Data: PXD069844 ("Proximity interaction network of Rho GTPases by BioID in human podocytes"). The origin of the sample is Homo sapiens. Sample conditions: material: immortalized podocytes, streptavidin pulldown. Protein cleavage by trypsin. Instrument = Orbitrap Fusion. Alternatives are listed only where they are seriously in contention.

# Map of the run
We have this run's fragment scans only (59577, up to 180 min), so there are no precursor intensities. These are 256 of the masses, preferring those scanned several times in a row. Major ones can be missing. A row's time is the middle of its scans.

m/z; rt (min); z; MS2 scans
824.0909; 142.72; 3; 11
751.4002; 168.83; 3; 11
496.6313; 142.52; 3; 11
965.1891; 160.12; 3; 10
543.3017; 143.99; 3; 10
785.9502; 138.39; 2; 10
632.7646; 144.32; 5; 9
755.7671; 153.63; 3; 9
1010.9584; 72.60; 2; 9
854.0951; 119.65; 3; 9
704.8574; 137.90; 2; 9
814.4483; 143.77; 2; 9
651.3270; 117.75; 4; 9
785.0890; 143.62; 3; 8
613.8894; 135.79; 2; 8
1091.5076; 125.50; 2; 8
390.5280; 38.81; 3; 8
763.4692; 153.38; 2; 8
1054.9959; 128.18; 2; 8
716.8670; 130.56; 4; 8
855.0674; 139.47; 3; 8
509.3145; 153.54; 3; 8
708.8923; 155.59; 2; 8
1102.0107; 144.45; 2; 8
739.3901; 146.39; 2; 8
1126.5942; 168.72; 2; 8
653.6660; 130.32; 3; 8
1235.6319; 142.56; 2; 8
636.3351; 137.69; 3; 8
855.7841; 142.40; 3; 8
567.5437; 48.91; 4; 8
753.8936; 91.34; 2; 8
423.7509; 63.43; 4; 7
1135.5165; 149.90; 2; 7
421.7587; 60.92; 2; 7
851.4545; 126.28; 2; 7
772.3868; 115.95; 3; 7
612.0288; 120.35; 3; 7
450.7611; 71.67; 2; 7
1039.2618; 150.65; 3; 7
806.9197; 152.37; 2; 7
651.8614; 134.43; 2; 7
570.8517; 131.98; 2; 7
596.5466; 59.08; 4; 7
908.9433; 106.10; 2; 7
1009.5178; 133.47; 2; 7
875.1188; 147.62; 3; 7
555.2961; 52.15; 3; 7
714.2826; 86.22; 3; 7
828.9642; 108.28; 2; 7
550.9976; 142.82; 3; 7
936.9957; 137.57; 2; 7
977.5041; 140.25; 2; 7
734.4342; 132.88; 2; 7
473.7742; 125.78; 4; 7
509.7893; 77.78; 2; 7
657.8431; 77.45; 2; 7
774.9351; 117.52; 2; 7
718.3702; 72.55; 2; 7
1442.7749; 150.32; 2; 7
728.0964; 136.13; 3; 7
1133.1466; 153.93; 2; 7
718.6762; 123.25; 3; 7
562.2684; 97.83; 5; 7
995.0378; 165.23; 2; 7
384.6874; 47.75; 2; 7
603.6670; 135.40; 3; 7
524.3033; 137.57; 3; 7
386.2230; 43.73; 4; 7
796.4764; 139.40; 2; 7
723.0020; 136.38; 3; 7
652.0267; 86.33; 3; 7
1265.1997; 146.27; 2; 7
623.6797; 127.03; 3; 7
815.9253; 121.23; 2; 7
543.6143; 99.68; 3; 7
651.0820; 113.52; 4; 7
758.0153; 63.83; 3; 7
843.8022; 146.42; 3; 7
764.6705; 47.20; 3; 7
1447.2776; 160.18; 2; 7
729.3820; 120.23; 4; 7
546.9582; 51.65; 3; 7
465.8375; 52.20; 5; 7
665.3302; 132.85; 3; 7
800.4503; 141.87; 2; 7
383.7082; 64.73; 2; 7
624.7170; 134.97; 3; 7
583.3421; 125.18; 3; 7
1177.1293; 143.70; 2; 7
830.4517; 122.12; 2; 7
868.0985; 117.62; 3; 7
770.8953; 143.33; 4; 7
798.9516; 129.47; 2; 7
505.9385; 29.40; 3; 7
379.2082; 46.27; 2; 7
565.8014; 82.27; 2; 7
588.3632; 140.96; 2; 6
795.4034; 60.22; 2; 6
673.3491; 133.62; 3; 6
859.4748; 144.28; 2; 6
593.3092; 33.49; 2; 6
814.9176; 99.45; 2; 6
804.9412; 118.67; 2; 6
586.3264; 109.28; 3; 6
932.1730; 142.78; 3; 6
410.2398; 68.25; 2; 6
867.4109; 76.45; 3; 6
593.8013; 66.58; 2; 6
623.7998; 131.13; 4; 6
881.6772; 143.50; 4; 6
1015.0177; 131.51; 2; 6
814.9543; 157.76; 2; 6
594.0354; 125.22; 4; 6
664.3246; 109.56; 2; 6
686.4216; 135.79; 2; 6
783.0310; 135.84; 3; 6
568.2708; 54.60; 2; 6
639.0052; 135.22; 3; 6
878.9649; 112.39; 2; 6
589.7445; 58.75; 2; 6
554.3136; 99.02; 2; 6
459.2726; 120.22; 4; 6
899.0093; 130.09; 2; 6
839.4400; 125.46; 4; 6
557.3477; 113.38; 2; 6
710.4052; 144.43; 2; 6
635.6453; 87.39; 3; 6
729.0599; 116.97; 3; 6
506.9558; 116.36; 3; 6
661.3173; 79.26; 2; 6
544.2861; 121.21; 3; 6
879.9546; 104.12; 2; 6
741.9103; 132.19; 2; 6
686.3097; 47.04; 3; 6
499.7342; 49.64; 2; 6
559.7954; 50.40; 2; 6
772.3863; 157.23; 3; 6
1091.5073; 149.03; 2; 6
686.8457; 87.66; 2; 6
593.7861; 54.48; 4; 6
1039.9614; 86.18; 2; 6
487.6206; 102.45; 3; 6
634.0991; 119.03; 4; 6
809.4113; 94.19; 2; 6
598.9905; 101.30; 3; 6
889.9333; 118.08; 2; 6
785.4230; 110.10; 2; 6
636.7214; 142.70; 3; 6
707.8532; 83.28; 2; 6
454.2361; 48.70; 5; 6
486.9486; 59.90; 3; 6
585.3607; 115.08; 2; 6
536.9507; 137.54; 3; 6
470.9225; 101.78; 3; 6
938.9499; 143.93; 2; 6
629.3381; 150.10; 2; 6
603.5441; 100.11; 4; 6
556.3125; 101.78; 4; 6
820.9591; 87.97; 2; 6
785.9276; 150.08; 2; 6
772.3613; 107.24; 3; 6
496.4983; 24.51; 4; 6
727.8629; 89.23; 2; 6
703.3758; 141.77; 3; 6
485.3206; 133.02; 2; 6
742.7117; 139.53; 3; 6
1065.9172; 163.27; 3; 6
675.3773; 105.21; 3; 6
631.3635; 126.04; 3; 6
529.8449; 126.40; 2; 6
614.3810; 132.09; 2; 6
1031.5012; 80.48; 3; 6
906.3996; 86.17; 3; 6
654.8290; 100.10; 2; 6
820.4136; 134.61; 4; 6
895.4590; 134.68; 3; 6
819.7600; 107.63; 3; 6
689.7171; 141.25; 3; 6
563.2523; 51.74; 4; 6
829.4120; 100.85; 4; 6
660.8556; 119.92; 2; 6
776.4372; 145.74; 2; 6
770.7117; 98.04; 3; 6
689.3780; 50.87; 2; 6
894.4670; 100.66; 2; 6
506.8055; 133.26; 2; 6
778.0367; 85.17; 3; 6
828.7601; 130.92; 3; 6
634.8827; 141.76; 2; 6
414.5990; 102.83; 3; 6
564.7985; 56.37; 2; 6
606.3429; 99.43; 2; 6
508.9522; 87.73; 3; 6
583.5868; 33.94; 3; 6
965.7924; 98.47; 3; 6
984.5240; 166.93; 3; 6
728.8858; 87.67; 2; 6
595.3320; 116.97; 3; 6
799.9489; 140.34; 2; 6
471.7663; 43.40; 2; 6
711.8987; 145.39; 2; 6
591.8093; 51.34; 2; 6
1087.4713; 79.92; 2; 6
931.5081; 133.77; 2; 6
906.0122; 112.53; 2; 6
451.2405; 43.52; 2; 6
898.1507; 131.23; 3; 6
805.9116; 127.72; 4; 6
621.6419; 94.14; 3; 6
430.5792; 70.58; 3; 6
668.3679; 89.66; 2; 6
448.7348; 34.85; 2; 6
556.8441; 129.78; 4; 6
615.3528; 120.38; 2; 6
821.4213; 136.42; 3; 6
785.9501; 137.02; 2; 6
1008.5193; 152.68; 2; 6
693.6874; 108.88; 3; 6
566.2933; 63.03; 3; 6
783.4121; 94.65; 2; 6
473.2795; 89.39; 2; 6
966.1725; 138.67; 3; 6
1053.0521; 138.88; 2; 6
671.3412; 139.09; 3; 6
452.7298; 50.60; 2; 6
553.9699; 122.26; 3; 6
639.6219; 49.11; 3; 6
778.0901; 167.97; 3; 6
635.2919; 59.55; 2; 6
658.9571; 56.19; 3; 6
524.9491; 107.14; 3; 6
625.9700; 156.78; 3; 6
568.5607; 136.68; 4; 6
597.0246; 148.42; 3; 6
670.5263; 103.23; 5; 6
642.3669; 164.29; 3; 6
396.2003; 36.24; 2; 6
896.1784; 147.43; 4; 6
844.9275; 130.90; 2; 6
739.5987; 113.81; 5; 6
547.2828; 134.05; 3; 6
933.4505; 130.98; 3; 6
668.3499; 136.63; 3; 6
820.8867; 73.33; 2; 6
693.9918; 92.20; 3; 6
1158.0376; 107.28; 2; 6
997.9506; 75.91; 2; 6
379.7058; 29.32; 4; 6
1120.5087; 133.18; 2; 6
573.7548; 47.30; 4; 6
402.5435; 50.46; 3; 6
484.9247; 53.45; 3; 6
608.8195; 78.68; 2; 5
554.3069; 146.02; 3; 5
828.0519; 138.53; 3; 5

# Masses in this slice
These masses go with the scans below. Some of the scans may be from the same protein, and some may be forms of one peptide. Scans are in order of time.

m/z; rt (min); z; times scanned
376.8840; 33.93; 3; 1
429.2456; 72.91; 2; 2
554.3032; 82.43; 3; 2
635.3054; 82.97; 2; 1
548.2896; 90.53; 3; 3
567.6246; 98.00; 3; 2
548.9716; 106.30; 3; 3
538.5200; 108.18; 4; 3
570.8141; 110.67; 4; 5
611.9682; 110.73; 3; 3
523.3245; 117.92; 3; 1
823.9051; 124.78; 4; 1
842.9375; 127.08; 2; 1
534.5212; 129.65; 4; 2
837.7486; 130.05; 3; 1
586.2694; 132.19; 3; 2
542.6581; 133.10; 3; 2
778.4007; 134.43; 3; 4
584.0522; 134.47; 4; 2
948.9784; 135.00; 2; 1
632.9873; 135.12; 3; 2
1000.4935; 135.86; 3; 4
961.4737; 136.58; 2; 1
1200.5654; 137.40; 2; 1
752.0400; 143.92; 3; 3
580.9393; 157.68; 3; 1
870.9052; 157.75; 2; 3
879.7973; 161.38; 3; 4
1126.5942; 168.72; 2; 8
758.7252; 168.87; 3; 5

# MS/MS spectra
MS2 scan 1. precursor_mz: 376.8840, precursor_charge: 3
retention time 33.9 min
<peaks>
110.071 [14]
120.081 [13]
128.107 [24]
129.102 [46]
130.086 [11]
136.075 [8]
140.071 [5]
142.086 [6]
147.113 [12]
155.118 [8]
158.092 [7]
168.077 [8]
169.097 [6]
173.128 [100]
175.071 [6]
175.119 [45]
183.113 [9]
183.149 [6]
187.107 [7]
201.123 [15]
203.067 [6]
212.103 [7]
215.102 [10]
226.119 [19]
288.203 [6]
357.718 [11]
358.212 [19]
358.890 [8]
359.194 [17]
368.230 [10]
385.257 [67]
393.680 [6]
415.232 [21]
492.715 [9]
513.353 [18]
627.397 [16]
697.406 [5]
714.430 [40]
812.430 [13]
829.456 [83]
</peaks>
Putative peptide: SIVDVGLAQAR
Confidence: fairly confident, 90%
Protein: SPRY domain-containing protein 3 (SPRYD3, Q8NCJ5)
Labelled peaks: 158.092 (y1-NH3) | 173.128 (a2) | 175.119 (y1) | 183.113 (b2-H2O) | 187.107 (internal-VD-CO) | 201.123 (b2) | 215.102 (internal-VD) | 357.718 (y7++) | 415.232 (y8++) | 697.406 (y7-NH3) | 714.430 (y7) | 812.430 (y8-NH3) | 829.456 (y8)

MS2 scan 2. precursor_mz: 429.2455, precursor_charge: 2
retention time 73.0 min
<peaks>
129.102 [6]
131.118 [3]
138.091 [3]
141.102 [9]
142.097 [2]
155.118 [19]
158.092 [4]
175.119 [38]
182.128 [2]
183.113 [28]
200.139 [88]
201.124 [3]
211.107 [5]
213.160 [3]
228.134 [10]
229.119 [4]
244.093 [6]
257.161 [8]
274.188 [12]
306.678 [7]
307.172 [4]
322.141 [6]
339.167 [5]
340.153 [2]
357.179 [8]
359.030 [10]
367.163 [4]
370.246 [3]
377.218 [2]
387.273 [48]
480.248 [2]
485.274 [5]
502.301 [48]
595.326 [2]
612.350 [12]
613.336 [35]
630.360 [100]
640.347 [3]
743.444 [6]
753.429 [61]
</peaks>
Putative peptide: NLQDLVR
Confidence: confident, 99%
Protein: AP-3 complex subunit delta-1 (AP3D1, O14617)
Labelled peaks: 158.092 (y1-NH3) | 175.119 (y1) | 200.139 (a2) | 201.124 (internal-DL-CO) | 211.107 (b2-NH3) | 213.160 (internal-LV) | 228.134 (b2) | 229.119 (internal-DL) | 244.093 (internal-QD) | 257.161 (y2-NH3) | 274.188 (y2) | 306.678 (y5-H2O++) | 307.172 (y5-NH3++) | 339.167 (b3-NH3) | 357.179 (internal-LQD) | 370.246 (y3-NH3) | 387.273 (y3) | 485.274 (y4-NH3) | 502.301 (y4) | 612.350 (y5-H2O) | 613.336 (y5-NH3) | 630.360 (y5) | 743.444 (y6)

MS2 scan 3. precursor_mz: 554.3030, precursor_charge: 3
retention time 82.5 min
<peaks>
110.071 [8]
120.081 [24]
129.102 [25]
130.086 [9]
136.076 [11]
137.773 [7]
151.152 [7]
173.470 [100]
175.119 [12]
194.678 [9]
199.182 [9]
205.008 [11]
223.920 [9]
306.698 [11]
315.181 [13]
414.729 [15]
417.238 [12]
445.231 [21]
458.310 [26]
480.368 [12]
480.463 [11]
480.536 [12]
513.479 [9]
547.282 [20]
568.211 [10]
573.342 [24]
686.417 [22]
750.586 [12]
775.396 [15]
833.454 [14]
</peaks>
Putative peptide: HGHLIAAQM(ox)LDVAIR
Confidence: confident, 99%
Protein: AP-3 complex subunit delta-1 (AP3D1, O14617)
Labelled peaks: 110.071 (imm(H)) | 175.119 (y1) | 315.181 (b6++) | 414.729 (b8++) | 417.238 (y7++) | 445.231 (b4) | 458.310 (y4) | 573.342 (y5) | 686.417 (y6) | 833.454 (y7)

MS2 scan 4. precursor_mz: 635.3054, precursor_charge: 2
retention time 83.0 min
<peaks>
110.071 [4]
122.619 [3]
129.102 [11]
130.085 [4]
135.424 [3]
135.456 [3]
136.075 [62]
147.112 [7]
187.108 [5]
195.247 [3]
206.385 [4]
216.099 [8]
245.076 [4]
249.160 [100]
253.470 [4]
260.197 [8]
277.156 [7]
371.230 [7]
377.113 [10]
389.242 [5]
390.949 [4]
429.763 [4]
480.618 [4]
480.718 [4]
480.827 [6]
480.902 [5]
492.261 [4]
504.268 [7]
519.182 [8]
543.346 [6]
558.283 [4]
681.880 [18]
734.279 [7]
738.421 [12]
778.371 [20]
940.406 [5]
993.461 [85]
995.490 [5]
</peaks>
Putative peptide: YISQC(cm)IDEIK
Confidence: confident, 99%
Protein: AP-3 complex subunit delta-1 (AP3D1, O14617)
Labelled peaks: 129.102 (y1-H2O) | 130.085 (y1-NH3) | 136.075 (imm(Y)) | 147.112 (y1) | 216.099 (internal-SQ) | 245.076 (internal-DE) | 249.160 (a2) | 260.197 (y2) | 277.156 (b2) | 371.230 (y3-H2O) | 377.113 (internal-SQC(cm)) | 389.242 (y3) | 504.268 (y4) | 519.182 (internal-C(cm)IDE) | 778.371 (y6) | 993.461 (y8)

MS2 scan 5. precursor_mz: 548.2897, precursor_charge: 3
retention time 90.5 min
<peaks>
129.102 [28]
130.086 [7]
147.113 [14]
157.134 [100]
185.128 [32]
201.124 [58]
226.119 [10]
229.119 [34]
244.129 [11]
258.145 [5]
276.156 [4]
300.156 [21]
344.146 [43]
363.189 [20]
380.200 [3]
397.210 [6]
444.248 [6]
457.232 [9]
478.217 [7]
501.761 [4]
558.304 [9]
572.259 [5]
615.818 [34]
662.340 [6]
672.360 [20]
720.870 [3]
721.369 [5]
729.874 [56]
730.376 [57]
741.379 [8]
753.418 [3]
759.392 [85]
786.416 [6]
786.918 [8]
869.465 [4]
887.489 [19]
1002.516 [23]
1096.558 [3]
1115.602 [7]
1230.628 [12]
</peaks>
Putative peptide: ALDIDLDKPLADSEK
Confidence: confident, 99%
Protein: AP-3 complex subunit delta-1 (AP3D1, O14617)
Labelled peaks: 129.102 (y1-H2O) | 130.086 (y1-NH3) | 147.113 (y1) | 157.134 (a2) | 185.128 (b2) | 201.124 (internal-LD-CO) | 229.119 (internal-LD) | 244.129 (internal-DK) | 258.145 (y2-H2O) | 276.156 (y2) | 300.156 (b3) | 344.146 (internal-DID) | 363.189 (y3) | 380.200 (y7++) | 397.210 (internal-PLAD) | 444.248 (y8++) | 457.232 (internal-LDID) | 478.217 (y4) | 501.761 (y9++) | 558.304 (y10++) | 615.818 (y11++) | 662.340 (y6) | 672.360 (y12++) | 720.870 (y13-H2O++) | 721.369 (y13-H2O++ M+1) | 729.874 (y13++) | 730.376 (y13++ M+1) | 741.379 (y7-H2O) | 759.392 (y7) | 786.416 (y14++) | 786.918 (y14++ M+1) | 887.489 (y8) | 1002.516 (y9) | 1115.602 (y10) | 1230.628 (y11)

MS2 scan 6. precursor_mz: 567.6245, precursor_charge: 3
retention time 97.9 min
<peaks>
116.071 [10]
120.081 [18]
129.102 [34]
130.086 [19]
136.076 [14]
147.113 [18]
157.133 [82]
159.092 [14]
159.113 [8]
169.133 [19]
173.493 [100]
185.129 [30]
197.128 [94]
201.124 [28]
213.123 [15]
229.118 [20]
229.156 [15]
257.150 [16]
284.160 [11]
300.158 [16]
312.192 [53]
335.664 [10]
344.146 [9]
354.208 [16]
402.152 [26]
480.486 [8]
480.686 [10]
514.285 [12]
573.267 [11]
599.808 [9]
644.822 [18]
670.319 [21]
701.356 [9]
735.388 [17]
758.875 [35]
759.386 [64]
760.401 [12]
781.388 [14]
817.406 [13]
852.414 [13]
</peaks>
Putative peptide: ALDIDLDK(cm)PLADSEK
Confidence: doubtful, 35%
Protein: AP-3 complex subunit delta-1 (AP3D1, O14617), if the peptide is right
Labelled peaks: 129.102 (y1-H2O) | 130.086 (y1-NH3) | 147.113 (y1) | 157.133 (a2) | 185.129 (b2) | 300.158 (b3) | 344.146 (internal-DID) | 644.822 (y11++) | 701.356 (y12++) | 758.875 (y13++) | 759.386 (y7)

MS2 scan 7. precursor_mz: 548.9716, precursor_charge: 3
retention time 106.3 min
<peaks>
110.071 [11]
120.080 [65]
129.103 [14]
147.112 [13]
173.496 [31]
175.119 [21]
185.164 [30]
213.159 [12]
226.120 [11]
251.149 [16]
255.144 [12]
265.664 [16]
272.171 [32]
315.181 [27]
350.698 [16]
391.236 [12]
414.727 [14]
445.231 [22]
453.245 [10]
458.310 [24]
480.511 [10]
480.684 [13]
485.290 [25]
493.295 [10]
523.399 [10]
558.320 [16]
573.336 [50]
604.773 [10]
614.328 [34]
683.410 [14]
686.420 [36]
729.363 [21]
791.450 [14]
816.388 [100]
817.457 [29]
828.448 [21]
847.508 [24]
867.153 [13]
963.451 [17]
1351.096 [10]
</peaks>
Against scan 3, the neutral mass is about 15.99 Da lighter. Shared peaks include that scan's b4, b6++, b8++, y1, y4, y5 and y6. Moved by the same mass: scan 3's y7 to 817.457.
Putative peptide: HGHLIAAQMLDVAIR
Confidence: confident, 99%
Protein: AP-3 complex subunit delta-1 (AP3D1, O14617)
Labelled peaks: 110.071 (imm(H)) | 175.119 (y1) | 315.181 (b6++) | 350.698 (b7++) | 414.727 (b8++) | 445.231 (b4) | 458.310 (y4) | 558.320 (b5) | 573.336 (y5) | 686.420 (y6) | 817.457 (y7) | 828.448 (b8)
Probable second peptide in the scan: LVGSVNLFSDENVPR (3+), giving 213.159 (b2) | 272.171 (y2) | 614.328 (y5) | 683.410 (b7) | 816.388 (y7) | 963.451 (y8)

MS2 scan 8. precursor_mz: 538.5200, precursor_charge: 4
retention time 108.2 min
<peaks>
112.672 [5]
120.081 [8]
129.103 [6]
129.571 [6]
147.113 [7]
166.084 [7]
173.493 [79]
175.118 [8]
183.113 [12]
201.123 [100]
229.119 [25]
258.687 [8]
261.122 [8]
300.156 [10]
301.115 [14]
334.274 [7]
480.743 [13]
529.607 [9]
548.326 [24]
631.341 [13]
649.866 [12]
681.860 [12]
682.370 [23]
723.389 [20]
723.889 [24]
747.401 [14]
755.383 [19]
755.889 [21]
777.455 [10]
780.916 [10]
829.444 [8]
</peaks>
Putative peptide: DLANDIM(ox)TLM(ox)SHTKPYIR
Confidence: fairly confident, 90%
Protein: AP-3 complex subunit delta-1 (AP3D1, O14617)
Labelled peaks: 175.118 (y1) | 201.123 (a2) | 229.119 (b2) | 261.122 (internal-PY) | 300.156 (b3) | 301.115 (internal-AND) | 548.326 (y4) | 631.341 (y10++) | 649.866 (y11-CH4SO++) | 681.860 (y11++) | 723.389 (y12-CH4SO++) | 723.889 (y12-CH4SO++ M+1) | 755.383 (y12++) | 755.889 (y12++ M+1) | 777.455 (y6)

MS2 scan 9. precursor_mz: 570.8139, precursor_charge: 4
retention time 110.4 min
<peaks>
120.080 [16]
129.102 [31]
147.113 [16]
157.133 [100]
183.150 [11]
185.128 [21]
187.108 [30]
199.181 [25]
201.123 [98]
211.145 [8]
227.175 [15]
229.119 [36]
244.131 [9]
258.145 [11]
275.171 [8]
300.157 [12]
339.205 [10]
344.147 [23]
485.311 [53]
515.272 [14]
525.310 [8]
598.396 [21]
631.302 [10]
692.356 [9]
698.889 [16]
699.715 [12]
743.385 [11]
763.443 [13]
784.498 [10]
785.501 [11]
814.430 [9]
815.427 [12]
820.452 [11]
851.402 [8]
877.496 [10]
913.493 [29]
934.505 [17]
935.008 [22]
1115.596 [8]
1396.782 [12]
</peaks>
Compared with scan 5, this peptide measures about 637.38 Da heavier. Shared peaks include that scan's b2, b3 and y1. Shifted by that mass, divided by the ion's charge: that scan's y4 to 1115.596 (y9 here), y7 to 1396.782 (y12 here), y7++ to 698.889 (y12++ here), y9++ to 820.452 (y14++ here), y11++ to 934.505 (y16++ here).
Putative peptide: ALDIDLDKPLADSEK(cm)LPIQK
Confidence: leaning, 75%
Protein: AP-3 complex subunit delta-1 (AP3D1, O14617), if the peptide is right
Labelled peaks: 129.102 (y1-H2O) | 147.113 (y1) | 157.133 (a2) | 185.128 (b2) | 258.145 (y2-NH3) | 275.171 (y2) | 300.157 (b3) | 339.205 (internal-PIQ) | 344.147 (internal-DID) | 485.311 (y4) | 598.396 (y5) | 698.889 (y12++) | 784.498 (y6) | 820.452 (y14++) | 934.505 (y16++) | 935.008 (y16++ M+1) | 1115.596 (y9) | 1396.782 (y12)

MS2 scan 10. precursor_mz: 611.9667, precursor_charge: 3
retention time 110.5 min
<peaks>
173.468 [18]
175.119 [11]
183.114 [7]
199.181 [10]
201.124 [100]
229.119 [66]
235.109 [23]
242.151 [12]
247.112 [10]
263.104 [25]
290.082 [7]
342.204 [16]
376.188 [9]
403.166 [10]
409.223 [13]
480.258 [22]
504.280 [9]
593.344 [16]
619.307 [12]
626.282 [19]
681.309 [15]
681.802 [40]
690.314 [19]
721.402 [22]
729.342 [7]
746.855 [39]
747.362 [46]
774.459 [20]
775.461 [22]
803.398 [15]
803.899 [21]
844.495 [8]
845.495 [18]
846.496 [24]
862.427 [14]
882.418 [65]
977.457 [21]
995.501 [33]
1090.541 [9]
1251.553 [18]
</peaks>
Putative peptide: DLILQC(cm)LDDKDESIR
Confidence: confident, 99%
Protein: AP-3 complex subunit delta-1 (AP3D1, O14617)
Labelled peaks: 175.119 (y1) | 201.124 (a2) | 229.119 (b2) | 242.151 (internal-LQ) | 290.082 (internal-QC(cm)) | 342.204 (b3) | 403.166 (internal-LQC(cm)) | 504.280 (y4) | 619.307 (y5) | 626.282 (y10++) | 681.309 (y11-H2O++) | 681.802 (y11-NH3++) | 690.314 (y11++) | 746.855 (y12++) | 747.362 (y12++ M+1) | 803.398 (y13++) | 803.899 (y13++ M+1) | 862.427 (y7) | 977.457 (y8) | 1090.541 (y9) | 1251.553 (y10)

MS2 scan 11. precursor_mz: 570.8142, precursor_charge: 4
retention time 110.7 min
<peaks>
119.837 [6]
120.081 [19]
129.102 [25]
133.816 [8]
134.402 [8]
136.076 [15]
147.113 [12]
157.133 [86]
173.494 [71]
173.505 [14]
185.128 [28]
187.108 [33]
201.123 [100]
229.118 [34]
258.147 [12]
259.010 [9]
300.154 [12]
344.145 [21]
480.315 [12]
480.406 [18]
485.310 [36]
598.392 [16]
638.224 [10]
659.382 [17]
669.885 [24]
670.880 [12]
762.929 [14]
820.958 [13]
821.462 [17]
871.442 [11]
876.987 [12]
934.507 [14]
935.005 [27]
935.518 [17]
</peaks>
Putative peptide: ALDIDLDK(cm)PLADSEKLPIQK
Confidence: doubtful, 35%
Protein: AP-3 complex subunit delta-1 (AP3D1, O14617), if the peptide is right
Labelled peaks: 129.102 (y1-H2O) | 147.113 (y1) | 157.133 (a2) | 185.128 (b2) | 258.147 (y2-NH3) | 300.154 (b3) | 344.145 (internal-DID) | 485.310 (y4) | 598.392 (y5) | 669.885 (y12++) | 762.929 (y13++) | 876.987 (y15++) | 934.507 (y16++) | 935.005 (y16++ M+1)

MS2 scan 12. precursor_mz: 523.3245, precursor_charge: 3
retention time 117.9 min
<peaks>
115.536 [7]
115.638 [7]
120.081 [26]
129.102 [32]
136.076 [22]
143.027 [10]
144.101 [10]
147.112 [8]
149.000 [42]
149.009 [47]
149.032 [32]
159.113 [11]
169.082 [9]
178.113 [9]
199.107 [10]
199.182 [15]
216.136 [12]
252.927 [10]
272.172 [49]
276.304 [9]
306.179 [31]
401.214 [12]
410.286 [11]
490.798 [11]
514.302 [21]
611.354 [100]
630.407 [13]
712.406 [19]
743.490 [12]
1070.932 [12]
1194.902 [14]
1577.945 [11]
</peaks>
Putative peptide: IIKLFGALTPLEPR
Confidence: fairly confident, 90%
Protein: AP-3 complex subunit delta-1 (AP3D1, O14617)
Labelled peaks: 120.081 (imm(F)) | 199.107 (internal-TP) | 199.182 (a2) | 272.172 (y2) | 306.179 (y5++) | 401.214 (y3) | 514.302 (y4) | 611.354 (y5) | 712.406 (y6) | 743.490 (b7)

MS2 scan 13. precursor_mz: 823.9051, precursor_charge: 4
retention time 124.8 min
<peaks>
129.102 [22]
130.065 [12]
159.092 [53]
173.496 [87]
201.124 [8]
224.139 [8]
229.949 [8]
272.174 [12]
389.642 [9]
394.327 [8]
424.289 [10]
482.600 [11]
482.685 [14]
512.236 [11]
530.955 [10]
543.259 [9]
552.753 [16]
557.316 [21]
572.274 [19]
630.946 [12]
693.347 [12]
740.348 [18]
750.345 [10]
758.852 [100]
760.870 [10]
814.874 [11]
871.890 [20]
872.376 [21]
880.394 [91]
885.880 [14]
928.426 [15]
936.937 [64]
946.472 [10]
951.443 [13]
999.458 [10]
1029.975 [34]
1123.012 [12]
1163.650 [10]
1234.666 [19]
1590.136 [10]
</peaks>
Putative peptide: KVPVPEGLDLDAWINEPLSDSESEDERPR
Confidence: fairly confident, 90%
Protein: AP-3 complex subunit delta-1 (AP3D1, O14617)
Labelled peaks: 159.092 (imm(W)) | 201.124 (internal-LS) | 272.174 (y2) | 424.289 (b4) | 512.236 (internal-PEGLD) | 543.259 (internal-WINE) | 552.753 (y9++) | 557.316 (y4) | 750.345 (y13-NH3++) | 758.852 (y13++) | 871.890 (y15-NH3++) | 880.394 (y15++) | 928.426 (y16-NH3++) | 936.937 (y16++) | 999.458 (y8-H2O) | 1029.975 (y17++) | 1123.012 (y19++) | 1163.650 (b11) | 1234.666 (b12)

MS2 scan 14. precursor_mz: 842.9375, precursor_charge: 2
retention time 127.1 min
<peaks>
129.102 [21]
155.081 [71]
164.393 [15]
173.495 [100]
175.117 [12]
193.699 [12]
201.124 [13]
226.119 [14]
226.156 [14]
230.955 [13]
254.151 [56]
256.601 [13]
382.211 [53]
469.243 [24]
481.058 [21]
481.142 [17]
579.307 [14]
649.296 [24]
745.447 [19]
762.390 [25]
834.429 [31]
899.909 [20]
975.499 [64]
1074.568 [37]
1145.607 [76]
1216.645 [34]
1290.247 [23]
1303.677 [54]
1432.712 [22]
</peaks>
Putative peptide: PGVQSAAVNVIC(cm)ELAR
Confidence: confident, 99%
Protein: AP-3 complex subunit delta-1 (AP3D1, O14617)
Labelled peaks: 155.081 (b2) | 175.117 (y1) | 226.156 (a3) | 254.151 (b3) | 382.211 (b4) | 469.243 (b5) | 649.296 (y5) | 762.390 (y6) | 834.429 (prec-NH3++) | 975.499 (y8) | 1074.568 (y9) | 1145.607 (y10) | 1216.645 (y11) | 1303.677 (y12)

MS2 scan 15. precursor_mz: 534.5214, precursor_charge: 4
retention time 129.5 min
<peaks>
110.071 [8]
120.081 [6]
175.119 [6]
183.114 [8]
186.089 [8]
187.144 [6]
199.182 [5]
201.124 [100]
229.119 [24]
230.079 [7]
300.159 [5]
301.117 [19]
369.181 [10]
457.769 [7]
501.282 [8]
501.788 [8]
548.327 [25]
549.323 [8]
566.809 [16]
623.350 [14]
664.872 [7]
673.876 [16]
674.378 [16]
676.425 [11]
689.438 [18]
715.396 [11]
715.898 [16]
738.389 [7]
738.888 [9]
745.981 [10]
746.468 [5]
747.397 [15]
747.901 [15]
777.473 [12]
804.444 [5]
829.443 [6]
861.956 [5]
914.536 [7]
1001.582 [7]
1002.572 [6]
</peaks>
Compared with scan 8, this peptide measures about 15.99 Da lighter. Shared peaks include that scan's b2, b3, y1, y4 and y6. Moved by the same mass, divided by the ion's charge: scan 8's y10++ to 623.350, y11++ to 673.876, y12++ to 747.397.
Putative peptide: DLANDIM(ox)TLMSHTKPYIR
Confidence: confident, 99%
Protein: AP-3 complex subunit delta-1 (AP3D1, O14617)
Labelled peaks: 110.071 (imm(H)) | 175.119 (y1) | 186.089 (internal-AN) | 201.124 (a2) | 229.119 (b2) | 230.079 (internal-ND) | 300.159 (b3) | 301.117 (internal-AND) | 457.769 (y7++) | 501.282 (y8++) | 501.788 (y8++ M+1) | 548.327 (y4) | 566.809 (y9++) | 623.350 (y10++) | 664.872 (y11-H2O++) | 673.876 (y11++) | 674.378 (y11++ M+1) | 676.425 (y5) | 715.396 (y12-CH4SO++) | 715.898 (y12-CH4SO++ M+1) | 738.389 (y12-H2O++) | 738.888 (y12-NH3++) | 747.397 (y12++) | 747.901 (y12++ M+1) | 777.473 (y6) | 914.536 (y7) | 1001.582 (y8)

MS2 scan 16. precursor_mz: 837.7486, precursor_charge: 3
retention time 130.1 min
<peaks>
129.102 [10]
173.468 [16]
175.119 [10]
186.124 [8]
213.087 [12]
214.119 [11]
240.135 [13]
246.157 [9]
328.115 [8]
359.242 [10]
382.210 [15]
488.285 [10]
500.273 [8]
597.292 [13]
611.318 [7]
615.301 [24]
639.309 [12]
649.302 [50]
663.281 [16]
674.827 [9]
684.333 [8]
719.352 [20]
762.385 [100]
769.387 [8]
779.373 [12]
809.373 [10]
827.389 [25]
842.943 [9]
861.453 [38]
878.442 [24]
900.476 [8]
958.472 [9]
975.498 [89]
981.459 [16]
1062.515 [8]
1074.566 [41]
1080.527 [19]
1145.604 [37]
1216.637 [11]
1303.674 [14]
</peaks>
Compared with scan 14, this peptide measures about 826.36 Da heavier. Shared peaks include that scan's y1, y5, y6, y8, y9, y10, y11 and y12. Shifted by that mass: that scan's b2 to 981.459 (b9 here), b3 to 1080.527 (b10 here).
Putative peptide: EKLEDPDPGVQSAAVNVIC(cm)ELAR
Confidence: confident, 99%
Protein: AP-3 complex subunit delta-1 (AP3D1, O14617)
Labelled peaks: 175.119 (y1) | 186.124 (internal-VN-CO) | 213.087 (internal-DP) | 214.119 (internal-VN) | 240.135 (b2-H2O) | 246.157 (y2) | 328.115 (internal-DPD) | 359.242 (y3) | 382.210 (internal-PGVQ) | 488.285 (y4) | 500.273 (b4) | 597.292 (b5-H2O) | 615.301 (b5) | 639.309 (b12-H2O++) | 649.302 (y5) | 674.827 (b13-H2O++) | 719.352 (b14++) | 762.385 (y6) | 809.373 (b7-H2O) | 827.389 (b7) | 842.943 (y16++) | 861.453 (y7) | 958.472 (y8-NH3) | 975.498 (y8) | 981.459 (b9) | 1062.515 (b10-H2O) | 1074.566 (y9) | 1080.527 (b10) | 1145.604 (y10) | 1216.637 (y11) | 1303.674 (y12)

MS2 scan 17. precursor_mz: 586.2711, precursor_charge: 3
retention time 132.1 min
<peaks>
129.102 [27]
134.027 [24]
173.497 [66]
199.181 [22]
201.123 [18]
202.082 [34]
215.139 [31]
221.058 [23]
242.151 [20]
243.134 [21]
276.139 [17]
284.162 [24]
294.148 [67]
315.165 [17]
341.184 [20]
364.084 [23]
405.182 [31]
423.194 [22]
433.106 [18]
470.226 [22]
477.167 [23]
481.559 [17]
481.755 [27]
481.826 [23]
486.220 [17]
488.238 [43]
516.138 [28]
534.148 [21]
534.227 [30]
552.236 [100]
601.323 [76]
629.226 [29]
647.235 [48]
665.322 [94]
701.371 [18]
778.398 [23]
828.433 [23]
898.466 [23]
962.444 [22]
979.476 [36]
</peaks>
Putative peptide: C(cm)SDSTLLSNLLEEM(ox)K
Confidence: confident, 99%
Protein: AP-3 complex subunit delta-1 (AP3D1, O14617)
Labelled peaks: 129.102 (y1-H2O) | 134.027 (a1) | 201.123 (internal-LS) | 202.082 (internal-SN) | 215.139 (internal-TL) | 221.058 (a2) | 243.134 (internal-LE) | 276.139 (y2-H2O) | 294.148 (y2) | 364.084 (b3) | 405.182 (y3-H2O) | 423.194 (y3) | 433.106 (b4-H2O) | 488.238 (y4-CH4SO) | 534.148 (b5-H2O) | 534.227 (y4-H2O) | 552.236 (y4) | 601.323 (y5-CH4SO) | 647.235 (b6-H2O) | 665.322 (y5) | 778.398 (y6) | 962.444 (y8-NH3) | 979.476 (y8)

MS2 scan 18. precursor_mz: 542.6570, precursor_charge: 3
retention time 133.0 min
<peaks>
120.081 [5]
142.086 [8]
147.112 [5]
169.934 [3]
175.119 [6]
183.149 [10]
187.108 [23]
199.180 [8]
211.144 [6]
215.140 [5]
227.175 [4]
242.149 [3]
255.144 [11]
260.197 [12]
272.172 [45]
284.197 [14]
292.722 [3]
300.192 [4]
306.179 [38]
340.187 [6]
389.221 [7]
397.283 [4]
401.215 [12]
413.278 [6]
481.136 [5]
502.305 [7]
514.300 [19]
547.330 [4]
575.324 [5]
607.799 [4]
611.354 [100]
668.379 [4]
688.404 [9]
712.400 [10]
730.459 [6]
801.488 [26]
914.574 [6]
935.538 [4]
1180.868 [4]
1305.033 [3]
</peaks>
Compared with scan 12, the neutral mass is about 58.00 Da heavier. Shared peaks include that scan's y2, y3, y4, y5, y5++ and y6. Moved by the same mass: scan 12's b7 to 801.488.
Putative peptide: IIK(cm)LFGALTPLEPR
Confidence: leaning, 75%
Protein: AP-3 complex subunit delta-1 (AP3D1, O14617), if the peptide is right
Labelled peaks: 120.081 (imm(F)) | 175.119 (y1) | 183.149 (internal-PL-CO) | 199.180 (a2) | 211.144 (internal-PL) | 215.140 (internal-LT) | 227.175 (b2) | 242.149 (internal-GAL) | 255.144 (y2-NH3) | 272.172 (y2) | 300.192 (internal-IK(cm)) | 306.179 (y5++) | 340.187 (internal-PLE) | 389.221 (internal-LFGA) | 401.215 (y3) | 413.278 (b3) | 514.300 (y4) | 611.354 (y5) | 712.400 (y6) | 730.459 (b6) | 801.488 (b7) | 914.574 (b8) | 935.538 (y9-H2O)

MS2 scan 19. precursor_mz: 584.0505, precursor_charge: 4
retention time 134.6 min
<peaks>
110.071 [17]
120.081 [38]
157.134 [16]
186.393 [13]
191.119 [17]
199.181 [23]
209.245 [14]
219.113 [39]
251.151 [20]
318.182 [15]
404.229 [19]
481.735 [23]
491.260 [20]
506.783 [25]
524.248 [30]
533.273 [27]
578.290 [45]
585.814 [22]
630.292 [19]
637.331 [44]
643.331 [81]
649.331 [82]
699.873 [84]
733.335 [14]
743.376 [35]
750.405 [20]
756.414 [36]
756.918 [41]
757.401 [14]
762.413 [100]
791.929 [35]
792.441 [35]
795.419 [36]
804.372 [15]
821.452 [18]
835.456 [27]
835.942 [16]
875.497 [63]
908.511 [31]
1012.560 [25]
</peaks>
Putative peptide: FAVSQMSALLDSAHLLASSTQR
Confidence: confident, 99%
Protein: AP-3 complex subunit delta-1 (AP3D1, O14617)
Labelled peaks: 110.071 (imm(H)) | 120.081 (imm(F)) | 191.119 (a2) | 219.113 (b2) | 251.151 (internal-HL) | 318.182 (b3) | 404.229 (y3) | 491.260 (y4) | 506.783 (y9++) | 533.273 (b5) | 578.290 (y5) | 585.814 (y11++) | 643.331 (y12++) | 649.331 (y6) | 699.873 (y13++) | 733.335 (b7-H2O) | 756.414 (y14++) | 756.918 (y14++ M+1) | 762.413 (y7) | 791.929 (y15++) | 804.372 (b8-H2O) | 835.456 (y16++) | 875.497 (y8) | 1012.560 (y9)

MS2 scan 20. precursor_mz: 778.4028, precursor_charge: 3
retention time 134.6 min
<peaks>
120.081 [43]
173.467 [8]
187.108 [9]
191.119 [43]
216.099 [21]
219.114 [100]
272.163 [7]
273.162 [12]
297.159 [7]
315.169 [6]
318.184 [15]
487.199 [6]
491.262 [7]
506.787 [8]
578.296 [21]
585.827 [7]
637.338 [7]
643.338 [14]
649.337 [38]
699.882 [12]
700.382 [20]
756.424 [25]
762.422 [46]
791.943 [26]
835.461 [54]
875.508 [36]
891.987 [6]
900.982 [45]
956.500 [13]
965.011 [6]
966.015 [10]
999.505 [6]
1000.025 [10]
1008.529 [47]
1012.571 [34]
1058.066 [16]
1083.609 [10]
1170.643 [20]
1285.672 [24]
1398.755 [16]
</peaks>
The same neutral mass as scan 19, in a different charge state and at about the same time. Recurring here: scan 19's y9, y9++, y11++, y12++, y13++, y14++, y15++ and y16++.
Putative peptide: FAVSQMSALLDSAHLLASSTQR
Confidence: confident, 99%
Protein: AP-3 complex subunit delta-1 (AP3D1, O14617)
Labelled peaks: 120.081 (imm(F)) | 191.119 (a2) | 219.114 (b2) | 272.163 (internal-SAL) | 297.159 (internal-VSQ-H2O) | 315.169 (internal-VSQ) | 318.184 (b3) | 491.262 (y4) | 506.787 (y9++) | 578.296 (y5) | 585.827 (y11++) | 643.338 (y12++) | 649.337 (y6) | 699.882 (y13++) | 700.382 (y13++ M+1) | 756.424 (y14++) | 762.422 (y7) | 791.943 (y15++) | 835.461 (y16++) | 875.508 (y8) | 900.982 (y17++) | 956.500 (b19-H2O++) | 965.011 (y18++) | 1008.529 (y19++) | 1012.571 (y9) | 1058.066 (y20++) | 1083.609 (y10) | 1170.643 (y11) | 1285.672 (y12) | 1398.755 (y13)

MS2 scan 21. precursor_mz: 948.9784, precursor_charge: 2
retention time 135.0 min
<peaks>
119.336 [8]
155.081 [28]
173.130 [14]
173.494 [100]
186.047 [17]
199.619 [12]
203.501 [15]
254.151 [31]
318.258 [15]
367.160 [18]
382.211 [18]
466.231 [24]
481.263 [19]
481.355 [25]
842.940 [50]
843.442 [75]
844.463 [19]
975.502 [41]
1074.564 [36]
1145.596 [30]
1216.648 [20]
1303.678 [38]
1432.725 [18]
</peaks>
Relative to scan 14, this peptide measures about 212.08 Da heavier. Shared peaks include that scan's y8, y9, y10, y11 and y12. Shifted by that mass: that scan's b2 to 367.160 (b4 here), b3 to 466.231 (b5 here).
Putative peptide: PDPGVQSAAVNVIC(cm)ELAR
Confidence: fairly confident, 90%
Protein: AP-3 complex subunit delta-1 (AP3D1, O14617)
Labelled peaks: 155.081 (internal-PG) | 254.151 (internal-PGV) | 367.160 (b4) | 382.211 (internal-PGVQ) | 466.231 (b5) | 842.940 (y16++) | 843.442 (y7-H2O) | 975.502 (y8) | 1074.564 (y9) | 1145.596 (y10) | 1216.648 (y11) | 1303.678 (y12)

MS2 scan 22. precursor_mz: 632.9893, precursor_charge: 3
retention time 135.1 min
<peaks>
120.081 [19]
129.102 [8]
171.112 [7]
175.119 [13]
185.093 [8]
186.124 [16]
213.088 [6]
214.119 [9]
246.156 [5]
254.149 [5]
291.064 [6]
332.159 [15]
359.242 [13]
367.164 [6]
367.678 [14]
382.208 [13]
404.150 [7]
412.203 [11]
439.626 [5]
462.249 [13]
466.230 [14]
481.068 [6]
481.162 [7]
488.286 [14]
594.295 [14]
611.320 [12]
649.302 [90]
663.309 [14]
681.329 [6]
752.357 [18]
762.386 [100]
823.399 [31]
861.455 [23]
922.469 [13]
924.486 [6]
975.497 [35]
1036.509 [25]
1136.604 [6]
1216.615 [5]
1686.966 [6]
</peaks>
Same neutral mass as scan 21, in a different charge state and at about the same time. Shared peaks include that scan's b4, b5 and y8.
Putative peptide: PDPGVQSAAVNVIC(cm)ELAR
Confidence: confident, 99%
Protein: AP-3 complex subunit delta-1 (AP3D1, O14617)
Labelled peaks: 171.112 (internal-AV) | 175.119 (y1) | 185.093 (a2) | 186.124 (internal-VN-CO) | 213.088 (b2) | 214.119 (internal-VN) | 246.156 (y2) | 254.149 (internal-PGV) | 291.064 (internal-C(cm)E) | 359.242 (y3) | 367.164 (b4) | 382.208 (internal-PGVQ) | 404.150 (internal-IC(cm)E) | 466.230 (b5) | 488.286 (y4) | 594.295 (b6) | 649.302 (y5) | 663.309 (b7-H2O) | 681.329 (b7) | 752.357 (b8) | 762.386 (y6) | 823.399 (b9) | 861.455 (y7) | 922.469 (b10) | 975.497 (y8) | 1036.509 (b11)

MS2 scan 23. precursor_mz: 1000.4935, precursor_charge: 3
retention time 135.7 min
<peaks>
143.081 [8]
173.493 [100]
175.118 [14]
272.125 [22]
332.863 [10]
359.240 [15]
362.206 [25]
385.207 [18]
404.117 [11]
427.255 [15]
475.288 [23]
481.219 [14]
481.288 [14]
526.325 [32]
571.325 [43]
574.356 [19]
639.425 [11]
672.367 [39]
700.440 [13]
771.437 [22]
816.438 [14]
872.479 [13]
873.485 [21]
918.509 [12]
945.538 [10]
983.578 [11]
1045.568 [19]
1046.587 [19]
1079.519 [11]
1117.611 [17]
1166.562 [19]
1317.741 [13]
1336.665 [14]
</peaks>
Putative peptide: KDLSSPSQYDTGVALTGLSC(cm)FVTPDLAR
Confidence: fairly confident, 90%
Protein: AP-3 complex subunit delta-1 (AP3D1, O14617)
Labelled peaks: 175.118 (y1) | 359.240 (y3) | 571.325 (y5) | 672.367 (y6) | 771.437 (y7) | 918.509 (y8) | 1079.519 (y9) | 1166.562 (y10) | 1336.665 (y12)
Probable second peptide in the scan: AAELIANSLATAGDGLIELR (2+), giving 143.081 (b2) | 272.125 (b3) | 385.207 (b4) | 700.440 (y6) | 872.479 (y8)

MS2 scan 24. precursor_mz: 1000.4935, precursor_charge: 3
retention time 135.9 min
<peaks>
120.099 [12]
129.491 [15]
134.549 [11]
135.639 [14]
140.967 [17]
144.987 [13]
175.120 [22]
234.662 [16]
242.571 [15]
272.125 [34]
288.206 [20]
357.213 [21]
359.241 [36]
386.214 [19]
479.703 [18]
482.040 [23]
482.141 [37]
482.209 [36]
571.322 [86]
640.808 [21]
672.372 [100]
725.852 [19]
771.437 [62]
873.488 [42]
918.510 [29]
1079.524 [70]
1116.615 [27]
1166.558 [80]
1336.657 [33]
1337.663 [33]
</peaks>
Same precursor as scan 23 and at about the same time. The peaks in common include that scan's y3, y5, y6, y7, y8, y9, y10 and y12.
Putative peptide: KDLSSPSQYDTGVALTGLSC(cm)FVTPDLAR
Confidence: fairly confident, 90%
Protein: AP-3 complex subunit delta-1 (AP3D1, O14617)
Labelled peaks: 175.120 (y1) | 272.125 (internal-SSP) | 357.213 (b3) | 359.241 (y3) | 571.322 (y5) | 672.372 (y6) | 771.437 (y7) | 918.510 (y8) | 1079.524 (y9) | 1166.558 (y10) | 1336.657 (y12) | 1337.663 (y12 M+1)

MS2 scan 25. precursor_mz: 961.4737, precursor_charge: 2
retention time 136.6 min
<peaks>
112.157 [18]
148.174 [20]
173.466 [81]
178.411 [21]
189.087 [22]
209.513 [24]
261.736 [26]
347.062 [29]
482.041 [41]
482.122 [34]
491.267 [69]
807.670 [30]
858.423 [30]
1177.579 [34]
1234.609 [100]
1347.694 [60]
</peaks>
Putative peptide: STSEGLLGDLDTEISWAK
Confidence: fairly confident, 90%
Protein: Utrophin (UTRN, P46939)
Labelled peaks: 189.087 (b2) | 491.267 (y4) | 1177.579 (y10) | 1234.609 (y11) | 1347.694 (y12)

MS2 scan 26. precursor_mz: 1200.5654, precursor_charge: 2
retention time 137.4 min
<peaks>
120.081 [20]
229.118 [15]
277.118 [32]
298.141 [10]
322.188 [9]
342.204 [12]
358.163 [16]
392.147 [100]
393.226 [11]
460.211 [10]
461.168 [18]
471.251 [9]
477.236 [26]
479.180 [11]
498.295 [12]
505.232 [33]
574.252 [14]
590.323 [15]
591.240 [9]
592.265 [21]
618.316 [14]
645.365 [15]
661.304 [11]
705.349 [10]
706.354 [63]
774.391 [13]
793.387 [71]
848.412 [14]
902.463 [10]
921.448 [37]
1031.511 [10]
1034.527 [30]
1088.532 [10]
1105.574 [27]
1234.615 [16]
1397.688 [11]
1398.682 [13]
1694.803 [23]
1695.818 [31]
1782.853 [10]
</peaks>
Putative peptide: unidentified

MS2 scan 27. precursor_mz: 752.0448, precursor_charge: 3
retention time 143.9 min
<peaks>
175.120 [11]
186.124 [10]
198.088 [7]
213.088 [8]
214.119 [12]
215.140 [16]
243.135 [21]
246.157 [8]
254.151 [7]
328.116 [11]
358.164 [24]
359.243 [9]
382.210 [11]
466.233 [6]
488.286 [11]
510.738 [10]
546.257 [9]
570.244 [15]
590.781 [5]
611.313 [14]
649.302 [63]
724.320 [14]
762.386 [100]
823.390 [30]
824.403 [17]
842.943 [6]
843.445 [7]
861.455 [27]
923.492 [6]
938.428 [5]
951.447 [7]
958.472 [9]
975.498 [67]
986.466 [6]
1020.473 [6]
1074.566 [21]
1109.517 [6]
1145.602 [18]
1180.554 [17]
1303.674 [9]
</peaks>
Against scan 16, the neutral mass is about 257.11 Da lighter. Shared peaks include that scan's y5, y6, y7, y8, y9, y10, y12 and y16++.
Putative peptide: LEDPDPGVQSAAVNVIC(cm)ELAR
Confidence: fairly confident, 90%
Protein: AP-3 complex subunit delta-1 (AP3D1, O14617)
Labelled peaks: 175.120 (y1) | 186.124 (internal-VN-CO) | 213.088 (internal-DP) | 214.119 (internal-VN) | 215.140 (a2) | 243.135 (b2) | 246.157 (y2) | 254.151 (internal-PGV) | 328.116 (internal-DPD) | 358.164 (b3) | 359.243 (y3) | 382.210 (internal-PGVQ) | 466.233 (internal-PDPGV) | 488.286 (y4) | 570.244 (b5) | 649.302 (y5) | 724.320 (b7) | 762.386 (y6) | 823.390 (b8) | 842.943 (y16++) | 843.445 (y7-H2O) | 861.455 (y7) | 951.447 (b9) | 958.472 (y8-NH3) | 975.498 (y8) | 1020.473 (b10-H2O) | 1074.566 (y9) | 1109.517 (b11) | 1145.602 (y10) | 1180.554 (b12) | 1303.674 (y12)

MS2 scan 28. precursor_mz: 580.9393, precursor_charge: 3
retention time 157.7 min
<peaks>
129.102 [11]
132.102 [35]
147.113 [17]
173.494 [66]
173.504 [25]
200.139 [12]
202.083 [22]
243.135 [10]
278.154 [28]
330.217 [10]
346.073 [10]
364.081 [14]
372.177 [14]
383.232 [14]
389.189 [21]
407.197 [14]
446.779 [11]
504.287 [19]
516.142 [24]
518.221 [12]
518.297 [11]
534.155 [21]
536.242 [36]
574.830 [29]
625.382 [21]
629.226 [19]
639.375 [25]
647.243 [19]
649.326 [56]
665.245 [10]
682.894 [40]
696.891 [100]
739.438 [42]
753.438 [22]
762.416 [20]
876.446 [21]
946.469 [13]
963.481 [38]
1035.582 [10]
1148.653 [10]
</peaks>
Relative to scan 17, this peptide measures about 16.00 Da lighter. Shared peaks include that scan's b3. Shifted by that mass: scan 17's y2 to 278.154, y3 to 407.197, y4 to 536.242, y5 to 649.326, y6 to 762.416.
Putative peptide: C(cm)SDSTLLSNLLEEMK
Confidence: confident, 99%
Protein: AP-3 complex subunit delta-1 (AP3D1, O14617)
Labelled peaks: 129.102 (y1-H2O) | 147.113 (y1) | 278.154 (y2) | 346.073 (b3-H2O) | 364.081 (b3) | 372.177 (internal-LEE) | 389.189 (y3-H2O) | 407.197 (y3) | 518.221 (y4-H2O) | 534.155 (b5-H2O) | 536.242 (y4) | 647.243 (b6-H2O) | 649.326 (y5) | 665.245 (b6) | 762.416 (y6) | 876.446 (y7) | 946.469 (y8-NH3) | 963.481 (y8)

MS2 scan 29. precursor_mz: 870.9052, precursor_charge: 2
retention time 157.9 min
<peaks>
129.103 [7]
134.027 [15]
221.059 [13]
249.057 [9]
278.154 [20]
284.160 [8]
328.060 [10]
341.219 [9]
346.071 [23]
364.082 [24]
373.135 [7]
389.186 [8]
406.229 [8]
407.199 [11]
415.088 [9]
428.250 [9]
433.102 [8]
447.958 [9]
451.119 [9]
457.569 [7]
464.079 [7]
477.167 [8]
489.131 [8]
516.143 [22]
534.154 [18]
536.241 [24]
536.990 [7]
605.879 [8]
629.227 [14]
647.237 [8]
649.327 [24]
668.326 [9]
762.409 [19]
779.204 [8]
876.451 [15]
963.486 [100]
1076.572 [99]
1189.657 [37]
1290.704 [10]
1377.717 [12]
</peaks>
The same neutral mass as scan 28, at another charge and at about the same time. Shared peaks include scan 28's b3, y2, y3, y4, y5, y6, y7 and y8.
Putative peptide: C(cm)SDSTLLSNLLEEMK
Confidence: confident, 99%
Protein: AP-3 complex subunit delta-1 (AP3D1, O14617)
Labelled peaks: 129.103 (y1-H2O) | 134.027 (a1) | 221.059 (a2) | 249.057 (b2) | 278.154 (y2) | 341.219 (internal-NLL) | 346.071 (b3-H2O) | 364.082 (b3) | 389.186 (y3-H2O) | 407.199 (y3) | 428.250 (internal-LLSN) | 433.102 (b4-H2O) | 451.119 (b4) | 534.154 (b5-H2O) | 536.241 (y4) | 647.237 (b6-H2O) | 649.327 (y5) | 762.409 (y6) | 876.451 (y7) | 963.486 (y8) | 1076.572 (y9) | 1189.657 (y10) | 1290.704 (y11) | 1377.717 (y12)

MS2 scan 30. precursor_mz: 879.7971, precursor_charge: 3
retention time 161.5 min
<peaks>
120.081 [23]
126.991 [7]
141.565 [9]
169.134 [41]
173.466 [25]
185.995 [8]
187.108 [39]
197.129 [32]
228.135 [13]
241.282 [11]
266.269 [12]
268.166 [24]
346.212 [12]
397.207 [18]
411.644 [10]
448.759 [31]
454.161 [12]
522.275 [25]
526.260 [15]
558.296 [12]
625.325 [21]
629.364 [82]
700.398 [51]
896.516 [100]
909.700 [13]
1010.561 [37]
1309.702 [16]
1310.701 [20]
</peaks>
Putative peptide: DVPVAEEVSALFAGELNPVAPK(cm)AQK
Confidence: doubtful, 35%
Protein: AP-3 complex subunit delta-1 (AP3D1, O14617), if the peptide is right
Labelled peaks: 120.081 (imm(F)) | 169.134 (internal-VP-CO) | 187.108 (a2) | 197.129 (internal-VP) | 228.135 (internal-LN) | 268.166 (internal-PVA) | 346.212 (y3) | 397.207 (internal-PVAE) | 448.759 (y8++) | 629.364 (y5) | 700.398 (y6) | 896.516 (y8) | 1010.561 (y9) | 1309.702 (y12) | 1310.701 (y12 M+1)

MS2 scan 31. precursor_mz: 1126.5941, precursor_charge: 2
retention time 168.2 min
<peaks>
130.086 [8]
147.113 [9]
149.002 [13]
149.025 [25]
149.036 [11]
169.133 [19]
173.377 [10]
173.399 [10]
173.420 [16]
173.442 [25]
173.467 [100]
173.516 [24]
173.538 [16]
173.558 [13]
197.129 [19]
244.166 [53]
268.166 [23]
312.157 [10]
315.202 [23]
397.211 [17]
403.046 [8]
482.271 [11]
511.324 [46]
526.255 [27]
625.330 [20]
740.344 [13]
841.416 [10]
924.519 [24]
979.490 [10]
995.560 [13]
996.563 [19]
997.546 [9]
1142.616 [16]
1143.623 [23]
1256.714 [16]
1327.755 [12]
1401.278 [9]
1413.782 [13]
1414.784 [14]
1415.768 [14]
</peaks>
Putative peptide: DVPVAEEVSALFAGELNPVAPK
Confidence: fairly confident, 90%
Protein: AP-3 complex subunit delta-1 (AP3D1, O14617)
Labelled peaks: 130.086 (y1-NH3) | 147.113 (y1) | 244.166 (y2) | 268.166 (internal-PVA) | 312.157 (b3) | 315.202 (y3) | 397.211 (internal-PVAE) | 511.324 (y5) | 526.255 (internal-PVAEE) | 740.344 (b7) | 924.519 (y9) | 979.490 (b10-H2O) | 995.560 (y10) | 1142.616 (y11) | 1143.623 (y11 M+1) | 1413.782 (y14) | 1414.784 (y14 M+1)

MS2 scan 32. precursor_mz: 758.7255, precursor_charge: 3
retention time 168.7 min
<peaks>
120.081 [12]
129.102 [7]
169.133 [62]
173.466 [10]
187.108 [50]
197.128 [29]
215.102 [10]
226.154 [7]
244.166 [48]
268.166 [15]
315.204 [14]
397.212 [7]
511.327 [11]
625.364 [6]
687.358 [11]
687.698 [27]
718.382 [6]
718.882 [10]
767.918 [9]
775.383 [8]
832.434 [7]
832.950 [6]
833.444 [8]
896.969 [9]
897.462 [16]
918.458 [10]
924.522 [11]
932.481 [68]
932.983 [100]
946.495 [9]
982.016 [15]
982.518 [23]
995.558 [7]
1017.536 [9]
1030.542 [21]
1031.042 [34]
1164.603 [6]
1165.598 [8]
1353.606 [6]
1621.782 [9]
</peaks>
Against scan 31, this peptide measures about 21.98 Da heavier. Recurring here: scan 31's y2, y3 and y5. Shifted by that mass: scan 31's y9 to 946.495, y10 to 1017.536, y11 to 1164.603.
Putative peptide: DVPVAEEVSALFAGELNPVAPK with a sodium ion in place of a proton (+21.982 Da) (unlocalised)
Confidence: fairly confident, 90%
Protein: AP-3 complex subunit delta-1 (AP3D1, O14617)
Labelled peaks: 120.081 (imm(F)) | 129.102 (y1-H2O) | 169.133 (internal-VP-CO) | 187.108 (a2) | 197.128 (internal-VP) | 215.102 (b2) | 226.154 (y2-H2O) | 244.166 (y2) | 268.166 (internal-PVA) | 315.204 (y3) | 397.212 (internal-PVAE) | 511.327 (y5) | 625.364 (y6) | 687.358 (y20+++) | 687.698 (y20+++ M+1) | 718.382 (y14++) | 718.882 (y14++ M+1) | 767.918 (y15++) | 832.434 (y16++) | 896.969 (y17++) | 932.481 (y18++) | 932.983 (y18++ M+1) | 946.495 (y9) | 982.016 (y19++) | 982.518 (y19++ M+1) | 1017.536 (y10) | 1030.542 (y20++) | 1031.042 (y20++ M+1) | 1164.603 (y11) | 1165.598 (y11 M+1)

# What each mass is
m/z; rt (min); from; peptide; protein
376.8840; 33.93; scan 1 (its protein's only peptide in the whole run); SIVDVGLAQAR; SPRYD3 (rests on one peptide)
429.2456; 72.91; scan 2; NLQDLVR; AP3D1
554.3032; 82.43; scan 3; HGHLIAAQM(ox)LDVAIR; AP3D1
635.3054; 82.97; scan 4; YISQC(cm)IDEIK; AP3D1
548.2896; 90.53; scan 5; ALDIDLDKPLADSEK; AP3D1
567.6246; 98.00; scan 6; ALDIDLDK(cm)PLADSEK (only a guess); AP3D1, if the peptide is right
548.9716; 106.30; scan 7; HGHLIAAQMLDVAIR; AP3D1
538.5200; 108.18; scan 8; DLANDIM(ox)TLM(ox)SHTKPYIR; AP3D1
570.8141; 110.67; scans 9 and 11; ALDIDLDKPLADSEK(cm)LPIQK (uncertain); AP3D1, if the peptide is right
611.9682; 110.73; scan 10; DLILQC(cm)LDDKDESIR; AP3D1
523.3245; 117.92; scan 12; IIKLFGALTPLEPR; AP3D1
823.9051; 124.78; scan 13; KVPVPEGLDLDAWINEPLSDSESEDERPR; AP3D1
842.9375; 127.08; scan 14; PGVQSAAVNVIC(cm)ELAR; AP3D1
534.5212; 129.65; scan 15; DLANDIM(ox)TLMSHTKPYIR; AP3D1
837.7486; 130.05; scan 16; EKLEDPDPGVQSAAVNVIC(cm)ELAR; AP3D1
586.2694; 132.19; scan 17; C(cm)SDSTLLSNLLEEM(ox)K; AP3D1
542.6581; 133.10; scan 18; IIK(cm)LFGALTPLEPR (uncertain); AP3D1, if the peptide is right
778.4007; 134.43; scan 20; FAVSQMSALLDSAHLLASSTQR; AP3D1
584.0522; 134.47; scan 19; FAVSQMSALLDSAHLLASSTQR; AP3D1
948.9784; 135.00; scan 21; PDPGVQSAAVNVIC(cm)ELAR; AP3D1
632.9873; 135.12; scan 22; PDPGVQSAAVNVIC(cm)ELAR; AP3D1
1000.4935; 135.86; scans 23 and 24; KDLSSPSQYDTGVALTGLSC(cm)FVTPDLAR; AP3D1
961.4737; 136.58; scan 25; STSEGLLGDLDTEISWAK; UTRN
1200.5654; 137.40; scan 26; unknown; -
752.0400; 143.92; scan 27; LEDPDPGVQSAAVNVIC(cm)ELAR; AP3D1
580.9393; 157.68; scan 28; C(cm)SDSTLLSNLLEEMK; AP3D1
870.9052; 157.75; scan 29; C(cm)SDSTLLSNLLEEMK; AP3D1
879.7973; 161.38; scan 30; DVPVAEEVSALFAGELNPVAPK(cm)AQK (only a guess); AP3D1, if the peptide is right
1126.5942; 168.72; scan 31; DVPVAEEVSALFAGELNPVAPK; AP3D1
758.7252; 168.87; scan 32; DVPVAEEVSALFAGELNPVAPK plus a sodium ion in place of a proton (+21.982 Da), site not determined; AP3D1

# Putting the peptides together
- Scans 2, 3, 4, 5, 7, 8, 10, 12, 13, 14, 15, 16, 17, 19, 20, 21, 22, 23, 24, 27, 28, 29, 31 and 32: 16 peptides of AP-3 complex subunit delta-1 (AP3D1, O14617). These scans cover residues 17-23, 35-44, 118-163, 190-212, 241-254, 343-357, 433-447, 454-475, 589-610, 614-642, 801-815 and 1133-1147 of its 1153 residues. Scans 6, 9, 11, 18 and 30 may belong here too.